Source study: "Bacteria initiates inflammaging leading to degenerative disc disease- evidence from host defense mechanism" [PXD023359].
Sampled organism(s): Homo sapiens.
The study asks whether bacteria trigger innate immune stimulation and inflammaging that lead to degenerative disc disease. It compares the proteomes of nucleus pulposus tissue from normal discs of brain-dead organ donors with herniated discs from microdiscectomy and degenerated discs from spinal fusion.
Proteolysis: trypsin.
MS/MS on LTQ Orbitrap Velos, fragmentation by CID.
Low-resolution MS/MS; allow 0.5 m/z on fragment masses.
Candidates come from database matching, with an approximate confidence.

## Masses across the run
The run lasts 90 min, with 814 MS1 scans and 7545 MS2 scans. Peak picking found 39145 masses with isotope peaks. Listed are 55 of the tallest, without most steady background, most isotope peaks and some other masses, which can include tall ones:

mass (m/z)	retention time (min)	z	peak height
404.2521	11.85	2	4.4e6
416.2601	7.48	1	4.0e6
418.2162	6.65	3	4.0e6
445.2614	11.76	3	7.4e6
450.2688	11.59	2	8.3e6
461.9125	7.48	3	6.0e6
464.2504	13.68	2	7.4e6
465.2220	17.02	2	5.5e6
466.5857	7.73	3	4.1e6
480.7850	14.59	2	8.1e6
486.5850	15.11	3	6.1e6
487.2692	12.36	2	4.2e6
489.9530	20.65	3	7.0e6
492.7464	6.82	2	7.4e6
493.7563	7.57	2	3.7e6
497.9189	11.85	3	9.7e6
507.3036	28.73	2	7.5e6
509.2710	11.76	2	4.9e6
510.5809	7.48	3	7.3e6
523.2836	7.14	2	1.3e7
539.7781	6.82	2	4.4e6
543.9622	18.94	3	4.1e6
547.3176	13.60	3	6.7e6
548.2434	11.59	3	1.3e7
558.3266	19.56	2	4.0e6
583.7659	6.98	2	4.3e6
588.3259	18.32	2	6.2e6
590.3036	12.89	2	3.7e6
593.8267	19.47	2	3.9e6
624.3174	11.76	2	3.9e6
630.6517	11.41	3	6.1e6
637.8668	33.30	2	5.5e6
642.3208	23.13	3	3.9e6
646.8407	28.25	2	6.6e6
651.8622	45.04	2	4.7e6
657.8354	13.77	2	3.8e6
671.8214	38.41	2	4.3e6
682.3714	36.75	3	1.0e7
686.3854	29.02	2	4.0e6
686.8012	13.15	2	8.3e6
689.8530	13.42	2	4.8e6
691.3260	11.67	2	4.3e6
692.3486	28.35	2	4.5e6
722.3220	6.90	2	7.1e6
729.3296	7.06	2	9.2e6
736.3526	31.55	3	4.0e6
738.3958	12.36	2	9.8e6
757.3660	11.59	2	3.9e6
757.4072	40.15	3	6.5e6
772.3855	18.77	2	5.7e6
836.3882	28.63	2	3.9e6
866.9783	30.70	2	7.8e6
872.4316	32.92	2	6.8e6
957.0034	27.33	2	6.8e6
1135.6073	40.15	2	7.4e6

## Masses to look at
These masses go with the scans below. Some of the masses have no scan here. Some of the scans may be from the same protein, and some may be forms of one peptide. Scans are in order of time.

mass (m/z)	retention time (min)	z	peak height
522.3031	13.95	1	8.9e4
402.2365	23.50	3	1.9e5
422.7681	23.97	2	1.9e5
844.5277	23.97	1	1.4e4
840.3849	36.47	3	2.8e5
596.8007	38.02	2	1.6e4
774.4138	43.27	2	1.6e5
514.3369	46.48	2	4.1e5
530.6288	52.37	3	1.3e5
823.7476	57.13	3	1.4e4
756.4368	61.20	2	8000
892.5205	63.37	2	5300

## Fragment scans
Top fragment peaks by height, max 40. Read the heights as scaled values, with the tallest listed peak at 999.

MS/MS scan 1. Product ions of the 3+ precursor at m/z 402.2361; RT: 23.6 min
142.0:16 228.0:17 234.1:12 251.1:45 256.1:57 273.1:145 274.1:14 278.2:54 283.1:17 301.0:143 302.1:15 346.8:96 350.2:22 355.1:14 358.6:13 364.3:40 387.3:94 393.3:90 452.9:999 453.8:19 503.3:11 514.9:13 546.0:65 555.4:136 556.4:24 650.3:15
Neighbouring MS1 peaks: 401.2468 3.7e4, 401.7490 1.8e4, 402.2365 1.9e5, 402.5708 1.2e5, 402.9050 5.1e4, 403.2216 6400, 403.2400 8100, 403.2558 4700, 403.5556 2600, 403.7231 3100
Peak annotations:
- 555.4: y_5
- 278.2: y_5++
- 346.8: y_6++ +H
- 452.9: y_8++ +VI
- 546.0: y_9++ +W
- 364.3: y_9+++
- 301.0: b_2 +[Carbamidomethyl]-GW
- 273.1: a_2
- 556.4: y_5 M+1
Candidate sequences: {"[Carbamidomethyl]-GWVIHPLGLR": "very weak, 35%"}
From: Band 3 anion transport protein (SLC4A1, P02730), if the peptide is right

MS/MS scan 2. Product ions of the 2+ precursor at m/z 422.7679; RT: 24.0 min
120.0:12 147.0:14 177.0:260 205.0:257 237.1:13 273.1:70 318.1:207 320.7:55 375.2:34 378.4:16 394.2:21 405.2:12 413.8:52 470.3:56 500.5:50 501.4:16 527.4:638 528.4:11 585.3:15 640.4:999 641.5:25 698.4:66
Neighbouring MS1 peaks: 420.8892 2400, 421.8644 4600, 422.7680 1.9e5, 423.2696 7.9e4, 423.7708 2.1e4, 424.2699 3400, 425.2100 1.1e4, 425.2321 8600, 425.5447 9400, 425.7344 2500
Peak annotations:
- 147.0: y_1 +K
- 527.4: y_5
- 640.4: y_6 +I
- 320.7: y_6++
- 205.0: b_1 +[Carbamidomethyl]-F
- 318.1: b_2 +I
- 585.3: b_5 +IPG
- 698.4: b_6 +L
- 177.0: a_1
- 413.8: prec-H2O++
- 120.0: imm F
- 641.5: y_6 M+1
Candidate sequences: {"[Carbamidomethyl]-FIIPGLK": "strong, 85%"}
From: Apolipoprotein B-100 (APOB, P04114)

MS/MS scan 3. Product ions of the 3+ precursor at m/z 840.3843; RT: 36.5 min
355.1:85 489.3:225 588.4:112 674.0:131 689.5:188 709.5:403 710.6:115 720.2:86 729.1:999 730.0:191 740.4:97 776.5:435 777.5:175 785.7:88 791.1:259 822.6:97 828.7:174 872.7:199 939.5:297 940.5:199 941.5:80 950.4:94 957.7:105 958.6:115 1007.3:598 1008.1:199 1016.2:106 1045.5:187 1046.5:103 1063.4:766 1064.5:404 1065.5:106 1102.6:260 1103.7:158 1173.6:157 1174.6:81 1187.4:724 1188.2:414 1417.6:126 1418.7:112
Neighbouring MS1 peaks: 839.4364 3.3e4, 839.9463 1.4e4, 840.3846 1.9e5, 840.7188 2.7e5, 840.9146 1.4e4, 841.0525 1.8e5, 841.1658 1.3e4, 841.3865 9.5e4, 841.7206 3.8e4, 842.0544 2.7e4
Peak annotations:
- 489.3: y_4
- 588.4: y_5 +V
- 689.5: y_6 +T
- 776.5: y_7 +S
- 939.5: y_8 +Y
- 1102.6: y_9 +Y
- 1173.6: y_10 +A
- 729.1: y_12++ +PW
- 785.7: y_13++ +I
- 950.4: b_10
- 1063.4: b_11 +I
- 674.0: b_13++ +PW
- 1417.6: b_14 +A
- 709.5: b_14++
- 791.1: b_15++ +Y
- 1016.2: b_19++
- 1187.4: b_22++ +DQV
- 1045.5: b_11-H2O
- 957.7: b_18-H2O++
- 1007.3: b_19-H2O++
- 872.7: y_14++ or b_16++
- 777.5: y_7 M+1
- 940.5: y_8 M+1
- 1046.5: b_11-H2O M+1
- 1064.5: b_11 M+1
- 1103.7: y_9 M+1
- 1174.6: y_10 M+1
- 1418.7: b_14 M+1
Candidate sequences: {"SGAGTEDSAC[Propionamide]IPWAYYSTVDQVK": "very weak, 35%"}
From: Ceruloplasmin (CP, P00450), if the peptide is right

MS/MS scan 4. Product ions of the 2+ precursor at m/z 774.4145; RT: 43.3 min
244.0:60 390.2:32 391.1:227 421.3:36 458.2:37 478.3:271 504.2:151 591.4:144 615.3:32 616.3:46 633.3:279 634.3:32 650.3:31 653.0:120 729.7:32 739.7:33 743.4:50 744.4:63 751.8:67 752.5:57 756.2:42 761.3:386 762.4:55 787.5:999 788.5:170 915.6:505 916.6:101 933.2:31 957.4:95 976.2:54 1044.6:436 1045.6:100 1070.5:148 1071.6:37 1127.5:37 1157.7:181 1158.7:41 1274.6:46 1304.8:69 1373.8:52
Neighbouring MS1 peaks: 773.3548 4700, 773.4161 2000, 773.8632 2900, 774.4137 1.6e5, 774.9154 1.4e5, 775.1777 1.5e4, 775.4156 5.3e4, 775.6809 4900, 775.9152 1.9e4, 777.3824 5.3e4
Peak annotations:
- 421.3: y_3 +FVR
- 478.3: y_4 +G
- 591.4: y_5 +L
- 787.5: y_7 +PV
- 915.6: y_8 +Q
- 458.2: y_8++
- 1044.6: y_9 +E
- 1157.7: y_10 +L
- 1304.8: y_11 +F
- 653.0: y_11++
- 244.0: b_2 +[Carbamidomethyl]-AD
- 391.1: b_3 +F
- 504.2: b_4 +L
- 633.3: b_5 +E
- 761.3: b_6 +Q
- 957.4: b_8 +PV
- 1070.5: b_9 +L
- 1127.5: b_10 +G
- 1274.6: b_11 +F
- 1373.8: b_12 +V
- 615.3: b_5-H2O
- 616.3: b_5-NH3
- 743.4: b_6-H2O
- 744.4: b_6-NH3
- 634.3: b_5 M+1
- 762.4: b_6 M+1
- 788.5: y_7 M+1
- 916.6: y_8 M+1
- 1045.6: y_9 M+1
- 1071.6: b_9 M+1
- 1158.7: y_10 M+1
Candidate sequences: {"[Carbamidomethyl]-ADFLEQPVLGFVR": "moderate, 70%"}
From: Band 3 anion transport protein (SLC4A1, P02730), if the peptide is right

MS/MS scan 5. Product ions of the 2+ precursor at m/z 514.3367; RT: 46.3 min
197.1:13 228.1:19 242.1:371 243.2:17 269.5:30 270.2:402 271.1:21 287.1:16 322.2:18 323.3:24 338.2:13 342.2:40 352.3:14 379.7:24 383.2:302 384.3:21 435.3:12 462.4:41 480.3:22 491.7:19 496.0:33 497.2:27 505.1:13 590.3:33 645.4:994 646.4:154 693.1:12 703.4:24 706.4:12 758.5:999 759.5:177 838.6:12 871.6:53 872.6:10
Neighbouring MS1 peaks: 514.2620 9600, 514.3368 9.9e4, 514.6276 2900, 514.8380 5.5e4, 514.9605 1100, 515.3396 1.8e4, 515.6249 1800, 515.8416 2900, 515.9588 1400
Peak annotations:
- 322.2: y_2 +FR
- 435.3: y_3 +I
- 645.4: y_5 +PL
- 323.3: y_5++
- 758.5: y_6 +L
- 379.7: y_6++
- 871.6: y_7 +L
- 270.2: b_2 +[Carbamidomethyl]-VL
- 383.2: b_3 +L
- 480.3: b_4 +P
- 706.4: b_6 +LI
- 462.4: b_4-H2O
- 242.1: a_2
- 384.3: b_3 M+1
- 646.4: y_5 M+1
- 759.5: y_6 M+1
- 872.6: y_7 M+1
Candidate sequences: {"[Carbamidomethyl]-VLLPLIFR": "moderate, 80%"}
From: Band 3 anion transport protein (SLC4A1, P02730), if the peptide is right

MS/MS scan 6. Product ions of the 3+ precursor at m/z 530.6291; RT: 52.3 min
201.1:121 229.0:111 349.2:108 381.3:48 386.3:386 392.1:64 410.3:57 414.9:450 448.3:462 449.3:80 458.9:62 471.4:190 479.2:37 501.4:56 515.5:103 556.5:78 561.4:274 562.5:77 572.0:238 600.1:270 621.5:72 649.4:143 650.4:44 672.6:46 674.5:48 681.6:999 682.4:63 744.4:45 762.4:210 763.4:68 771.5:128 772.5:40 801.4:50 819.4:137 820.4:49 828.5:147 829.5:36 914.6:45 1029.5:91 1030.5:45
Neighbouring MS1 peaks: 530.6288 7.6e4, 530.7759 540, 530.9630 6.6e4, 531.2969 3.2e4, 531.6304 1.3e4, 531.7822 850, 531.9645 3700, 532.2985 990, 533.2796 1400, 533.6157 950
Peak annotations:
- 349.2: y_2 +C[Propionamide]R
- 448.3: y_3 +V
- 561.4: y_4 +I
- 674.5: y_5 +L
- 771.5: y_6 +P
- 386.3: y_6++
- 828.5: y_7 +G
- 414.9: y_7++
- 471.4: y_8++ +I
- 556.5: y_10++ +GL
- 600.1: y_11++ +S
- 681.6: y_12++ +Y
- 229.0: b_2 +DL
- 392.1: b_3 +Y
- 479.2: b_4 +S
- 649.4: b_6 +GL
- 762.4: b_7 +I
- 819.4: b_8 +G
- 410.3: b_8++
- 458.9: b_9++ +P
- 1029.5: b_10 +L
- 515.5: b_10++
- 572.0: b_11++ +I
- 621.5: b_12++ +V
- 744.4: b_7-H2O
- 801.4: b_8-H2O
- 201.1: a_2
- 449.3: y_3 M+1
- 562.5: y_4 M+1
- 650.4: b_6 M+1
- 763.4: b_7 M+1
- 772.5: y_6 M+1
- 820.4: b_8 M+1
- 829.5: y_7 M+1
- 1030.5: b_10 M+1
Candidate sequences: {"DLYSGLIGPLIVC[Propionamide]R": "moderate, 70%"}
From: Ceruloplasmin (CP, P00450), if the peptide is right

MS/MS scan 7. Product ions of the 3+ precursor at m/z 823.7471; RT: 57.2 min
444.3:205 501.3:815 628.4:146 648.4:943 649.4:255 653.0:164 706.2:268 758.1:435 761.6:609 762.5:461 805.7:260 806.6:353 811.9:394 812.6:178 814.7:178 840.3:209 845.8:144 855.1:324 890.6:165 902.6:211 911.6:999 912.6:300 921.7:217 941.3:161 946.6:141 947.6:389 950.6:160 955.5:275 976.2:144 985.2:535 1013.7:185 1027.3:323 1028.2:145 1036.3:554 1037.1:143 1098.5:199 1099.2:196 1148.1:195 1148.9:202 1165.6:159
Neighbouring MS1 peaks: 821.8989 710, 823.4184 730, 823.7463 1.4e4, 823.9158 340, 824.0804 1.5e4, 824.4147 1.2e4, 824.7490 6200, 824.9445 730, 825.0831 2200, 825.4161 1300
Peak annotations:
- 444.3: y_4
- 501.3: y_5 +G
- 648.4: y_6 +F
- 761.6: y_7 +L
- 890.6: y_8 +Q[Deamidated]
- 947.6: y_9 +G
- 653.0: y_12++ +QQT
- 758.1: y_14++ +PL
- 921.7: y_17++ +PDD
- 1036.3: y_20++ +N[Deamidated]GG
- 628.4: b_7
- 840.3: b_9 +PD
- 955.5: b_10 +D
- 1165.6: b_12 +PL
- 855.1: b_17++
- 911.6: b_18++ +L
- 985.2: b_19++ +F
- 1013.7: b_20++ +G
- 1098.5: b_22++ +GL
- 1148.1: b_23++ +V
- 902.6: b_18-H2O++
- 976.2: b_19-H2O++
- 649.4: y_6 M+1
Candidate sequences: {"GLDLN[Deamidated]GGPDDPLQQTGQ[Deamidated]LFGGLVR": "very weak, 35%", "GLDLN[Deamidated]GGPDDPLQQ[Deamidated]TGQLFGGLVR": "very weak, 25%", "GLDLN[Deamidated]GGPDDPLQ[Deamidated]QTGQLFGGLVR": "very weak, 20%"}
The peaks do not settle the modification site.
From: Band 3 anion transport protein (SLC4A1, P02730)

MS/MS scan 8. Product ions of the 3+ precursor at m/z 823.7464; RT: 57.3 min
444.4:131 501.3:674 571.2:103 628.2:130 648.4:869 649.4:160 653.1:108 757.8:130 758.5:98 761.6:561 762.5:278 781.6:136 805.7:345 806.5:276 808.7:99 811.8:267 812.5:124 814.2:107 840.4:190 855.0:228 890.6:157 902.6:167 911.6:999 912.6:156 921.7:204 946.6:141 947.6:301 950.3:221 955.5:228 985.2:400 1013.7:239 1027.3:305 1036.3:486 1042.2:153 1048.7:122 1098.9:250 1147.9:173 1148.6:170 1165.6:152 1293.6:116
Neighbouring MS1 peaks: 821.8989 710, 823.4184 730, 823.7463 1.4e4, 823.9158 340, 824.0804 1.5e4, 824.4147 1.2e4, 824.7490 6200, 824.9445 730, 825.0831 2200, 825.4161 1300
Peak annotations:
- 444.4: y_4
- 501.3: y_5 +G
- 648.4: y_6 +F
- 761.6: y_7 +L
- 890.6: y_8 +Q[Deamidated]
- 947.6: y_9 +G
- 1048.7: y_10 +T
- 653.1: y_12++ +QQ
- 757.8: y_14++ +PL
- 921.7: y_17++ +PDD
- 950.3: y_18++ +G
- 1036.3: y_20++ +N[Deamidated]G
- 571.2: b_6
- 628.2: b_7 +G
- 840.4: b_9 +PD
- 955.5: b_10 +D
- 1165.6: b_12 +PL
- 1293.6: b_13 +Q
- 855.0: b_17++
- 911.6: b_18++ +L
- 985.2: b_19++ +F
- 1013.7: b_20++ +G
- 1042.2: b_21++ +G
- 1098.9: b_22++ +L
- 781.6: b_16-H2O++
- 902.6: b_18-H2O++
- 812.5: a_9
- 649.4: y_6 M+1
- 762.5: y_7 M+1
Candidate sequences: {"GLDLN[Deamidated]GGPDDPLQQTGQ[Deamidated]LFGGLVR": "moderate, 75%", "GLDLN[Deamidated]GGPDDPLQQ[Deamidated]TGQLFGGLVR": "very weak, 15%"}
The peaks do not settle the modification site.
From: Band 3 anion transport protein (SLC4A1, P02730)

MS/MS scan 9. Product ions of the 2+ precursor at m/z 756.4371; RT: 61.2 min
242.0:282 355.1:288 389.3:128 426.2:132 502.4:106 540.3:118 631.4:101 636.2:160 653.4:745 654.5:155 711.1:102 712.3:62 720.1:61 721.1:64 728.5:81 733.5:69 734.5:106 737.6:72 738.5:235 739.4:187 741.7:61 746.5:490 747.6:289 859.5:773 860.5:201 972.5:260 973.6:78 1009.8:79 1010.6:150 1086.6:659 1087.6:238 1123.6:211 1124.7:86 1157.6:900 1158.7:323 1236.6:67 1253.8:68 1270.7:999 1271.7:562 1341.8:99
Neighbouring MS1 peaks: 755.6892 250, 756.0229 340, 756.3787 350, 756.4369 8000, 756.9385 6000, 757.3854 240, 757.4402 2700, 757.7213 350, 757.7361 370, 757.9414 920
Peak annotations:
- 389.3: y_3 +IEK
- 502.4: y_4 +I
- 631.4: y_5 +E
- 746.5: y_6 +D
- 859.5: y_7 +I
- 972.5: y_8 +I
- 1086.6: y_9 +N
- 1157.6: y_10 +A
- 1270.7: y_11 +I
- 636.2: y_11++
- 1341.8: y_12 +A
- 242.0: b_2 +[Carbamidomethyl]-IA
- 355.1: b_3 +I
- 426.2: b_4 +A
- 540.3: b_5 +N
- 653.4: b_6 +I
- 1010.6: b_9 +IDE
- 1123.6: b_10 +I
- 1236.6: b_11 +I
- 728.5: y_6-H2O
- 1253.8: y_11-NH3
- 738.5: a_7
- 654.5: b_6 M+1
- 860.5: y_7 M+1
- 973.6: y_8 M+1
- 1087.6: y_9 M+1
- 1124.7: b_10 M+1
- 1158.7: y_10 M+1
- 1271.7: y_11 M+1
Candidate sequences: {"[Carbamidomethyl]-IAIANIIDEIIEK": "strong, 85%"}
From: Apolipoprotein B-100 (APOB, P04114)

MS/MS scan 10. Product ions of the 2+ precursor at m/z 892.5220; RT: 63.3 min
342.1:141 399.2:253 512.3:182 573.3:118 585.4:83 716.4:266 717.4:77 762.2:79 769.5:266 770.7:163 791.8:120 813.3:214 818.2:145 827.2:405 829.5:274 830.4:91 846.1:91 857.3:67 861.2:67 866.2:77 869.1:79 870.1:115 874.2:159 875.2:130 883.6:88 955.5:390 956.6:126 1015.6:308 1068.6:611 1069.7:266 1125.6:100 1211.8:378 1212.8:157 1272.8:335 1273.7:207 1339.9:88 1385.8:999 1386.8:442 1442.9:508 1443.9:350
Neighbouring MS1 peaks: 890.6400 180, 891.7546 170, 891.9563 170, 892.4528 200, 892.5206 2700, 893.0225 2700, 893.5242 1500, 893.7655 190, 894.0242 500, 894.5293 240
Peak annotations:
- 342.1: y_3 +PII
- 399.2: y_4 +G
- 512.3: y_5 +L
- 716.4: y_7 +GF
- 829.5: y_8 +L
- 1015.6: y_9 +W
- 1211.8: y_11 +PV
- 1339.9: y_12 +K
- 791.8: y_14++ +IE
- 573.3: b_5
- 769.5: b_7 +PV
- 955.5: b_8 +W
- 1068.6: b_9 +L
- 1125.6: b_10 +G
- 1272.8: b_11 +F
- 1385.8: b_12 +L
- 1442.9: b_13 +G
- 827.2: b_15++ +PI
- 883.6: prec-H2O++
- 717.4: y_7 M+1
- 770.7: b_7 M+1
- 830.4: y_8 M+1
- 956.6: b_8 M+1
- 1069.7: b_9 M+1
- 1212.8: y_11 M+1
- 1273.7: b_11 M+1
- 1386.8: b_12 M+1
- 1443.9: b_13 M+1
Candidate sequences: {"TTIEKPVWLGFLGPII": "very strong, 99%"}
From: Ceruloplasmin (CP, P00450)

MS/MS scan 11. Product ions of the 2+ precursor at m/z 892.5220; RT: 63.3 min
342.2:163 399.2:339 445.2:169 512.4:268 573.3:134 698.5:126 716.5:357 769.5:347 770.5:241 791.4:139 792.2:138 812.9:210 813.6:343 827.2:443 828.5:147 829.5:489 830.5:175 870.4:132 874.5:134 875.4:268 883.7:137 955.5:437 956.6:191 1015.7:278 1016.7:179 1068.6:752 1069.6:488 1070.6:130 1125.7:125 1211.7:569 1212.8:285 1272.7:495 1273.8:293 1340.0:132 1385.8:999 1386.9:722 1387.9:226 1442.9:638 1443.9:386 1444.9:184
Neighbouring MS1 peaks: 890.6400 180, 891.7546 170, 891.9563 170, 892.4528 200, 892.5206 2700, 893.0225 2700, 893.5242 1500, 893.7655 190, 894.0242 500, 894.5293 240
The same precursor as scan 10 and at about the same time. The peaks in common include that scan's y_3, y_4, y_5, y_7, y_8, y_9, y_11 and y_14++.
Peak annotations:
- 342.2: y_3 +PII
- 399.2: y_4 +G
- 512.4: y_5 +L
- 716.5: y_7 +GF
- 829.5: y_8 +L
- 1015.7: y_9 +W
- 1211.7: y_11 +PV
- 791.4: y_14++ +IEK
- 445.2: b_4
- 573.3: b_5 +K
- 769.5: b_7 +PV
- 955.5: b_8 +W
- 1068.6: b_9 +L
- 1125.7: b_10 +G
- 1272.7: b_11 +F
- 1385.8: b_12 +L
- 1442.9: b_13 +G
- 827.2: b_15++ +PI
- 698.5: y_7-H2O
- 883.7: prec-H2O++
- 830.5: y_8 M+1
- 956.6: b_8 M+1
- 1016.7: y_9 M+1
- 1069.6: b_9 M+1
- 1212.8: y_11 M+1
- 1273.8: b_11 M+1
- 1386.9: b_12 M+1
- 1443.9: b_13 M+1
Candidate sequences: {"TTIEKPVWLGFLGPII": "very strong, 99%"}
From: Ceruloplasmin (CP, P00450)

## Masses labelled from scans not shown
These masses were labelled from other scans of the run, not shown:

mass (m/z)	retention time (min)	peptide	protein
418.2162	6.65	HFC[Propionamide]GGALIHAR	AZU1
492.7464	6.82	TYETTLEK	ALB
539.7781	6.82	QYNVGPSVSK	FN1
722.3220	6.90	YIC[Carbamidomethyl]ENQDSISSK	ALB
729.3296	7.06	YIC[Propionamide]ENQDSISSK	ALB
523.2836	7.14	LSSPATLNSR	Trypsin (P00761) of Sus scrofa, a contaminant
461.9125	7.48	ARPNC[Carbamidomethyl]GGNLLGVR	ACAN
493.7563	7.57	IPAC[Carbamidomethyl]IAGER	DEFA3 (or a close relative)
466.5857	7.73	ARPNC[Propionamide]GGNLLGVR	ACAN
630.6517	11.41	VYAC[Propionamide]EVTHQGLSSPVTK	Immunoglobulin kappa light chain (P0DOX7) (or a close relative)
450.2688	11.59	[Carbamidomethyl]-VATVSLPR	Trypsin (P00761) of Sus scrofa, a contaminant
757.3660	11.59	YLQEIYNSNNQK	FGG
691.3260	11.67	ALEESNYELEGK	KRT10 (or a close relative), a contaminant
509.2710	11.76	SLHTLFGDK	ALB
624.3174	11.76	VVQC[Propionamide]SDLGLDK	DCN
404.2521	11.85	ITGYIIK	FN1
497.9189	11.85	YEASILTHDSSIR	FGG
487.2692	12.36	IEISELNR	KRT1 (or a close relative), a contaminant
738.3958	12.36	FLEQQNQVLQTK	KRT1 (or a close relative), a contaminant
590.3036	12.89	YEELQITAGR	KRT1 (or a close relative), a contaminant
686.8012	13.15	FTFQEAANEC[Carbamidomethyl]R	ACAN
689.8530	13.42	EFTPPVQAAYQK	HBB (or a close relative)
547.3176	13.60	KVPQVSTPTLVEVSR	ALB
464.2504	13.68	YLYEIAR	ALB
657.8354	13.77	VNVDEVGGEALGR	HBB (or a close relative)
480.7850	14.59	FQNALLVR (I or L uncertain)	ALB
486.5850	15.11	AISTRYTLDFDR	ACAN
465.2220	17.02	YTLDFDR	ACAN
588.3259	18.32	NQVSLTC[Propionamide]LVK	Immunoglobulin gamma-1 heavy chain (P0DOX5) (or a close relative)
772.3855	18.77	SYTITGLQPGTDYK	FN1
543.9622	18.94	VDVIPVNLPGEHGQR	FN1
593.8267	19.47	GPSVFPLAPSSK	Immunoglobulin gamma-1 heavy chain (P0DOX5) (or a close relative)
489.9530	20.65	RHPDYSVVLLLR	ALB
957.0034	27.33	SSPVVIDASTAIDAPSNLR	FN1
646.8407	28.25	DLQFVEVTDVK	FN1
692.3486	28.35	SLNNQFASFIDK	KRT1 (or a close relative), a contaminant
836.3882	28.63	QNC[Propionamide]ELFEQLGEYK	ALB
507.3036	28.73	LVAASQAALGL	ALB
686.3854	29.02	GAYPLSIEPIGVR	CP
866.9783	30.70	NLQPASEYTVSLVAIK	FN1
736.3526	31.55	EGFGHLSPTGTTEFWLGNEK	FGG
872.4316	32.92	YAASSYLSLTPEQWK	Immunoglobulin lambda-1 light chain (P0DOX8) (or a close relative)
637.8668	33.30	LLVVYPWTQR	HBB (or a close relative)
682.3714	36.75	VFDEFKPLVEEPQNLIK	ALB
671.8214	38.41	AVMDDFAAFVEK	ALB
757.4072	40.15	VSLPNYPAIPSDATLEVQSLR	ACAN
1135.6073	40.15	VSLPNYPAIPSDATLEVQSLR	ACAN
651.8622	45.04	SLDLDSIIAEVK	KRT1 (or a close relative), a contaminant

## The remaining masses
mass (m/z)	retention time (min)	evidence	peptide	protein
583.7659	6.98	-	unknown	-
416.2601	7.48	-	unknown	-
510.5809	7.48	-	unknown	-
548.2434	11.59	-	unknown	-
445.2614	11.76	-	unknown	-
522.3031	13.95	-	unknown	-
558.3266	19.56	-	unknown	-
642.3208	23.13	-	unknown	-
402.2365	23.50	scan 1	[Carbamidomethyl]-GWVIHPLGLR (only a guess)	SLC4A1, if the peptide is right
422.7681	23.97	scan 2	[Carbamidomethyl]-FIIPGLK	APOB
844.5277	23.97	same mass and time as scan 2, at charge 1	[Carbamidomethyl]-FIIPGLK	APOB
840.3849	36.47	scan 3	SGAGTEDSAC[Propionamide]IPWAYYSTVDQVK (only a guess)	CP, if the peptide is right
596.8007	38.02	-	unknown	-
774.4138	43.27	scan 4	[Carbamidomethyl]-ADFLEQPVLGFVR (uncertain)	SLC4A1, if the peptide is right
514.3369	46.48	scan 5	[Carbamidomethyl]-VLLPLIFR (uncertain)	SLC4A1, if the peptide is right
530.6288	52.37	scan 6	DLYSGLIGPLIVC[Propionamide]R (uncertain)	CP, if the peptide is right
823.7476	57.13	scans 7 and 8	GLDLN[Deamidated]GGPDDPLQQTGQ[Deamidated]LFGGLVR (site uncertain)	SLC4A1
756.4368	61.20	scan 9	[Carbamidomethyl]-IAIANIIDEIIEK	APOB
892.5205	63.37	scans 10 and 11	TTIEKPVWLGFLGPII	CP

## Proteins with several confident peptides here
- Scans 2 and 9: 2 peptides of Apolipoprotein B-100 (APOB, P04114). These scans cover residues 2196-2208 and 3730-3736 of its 4563 residues.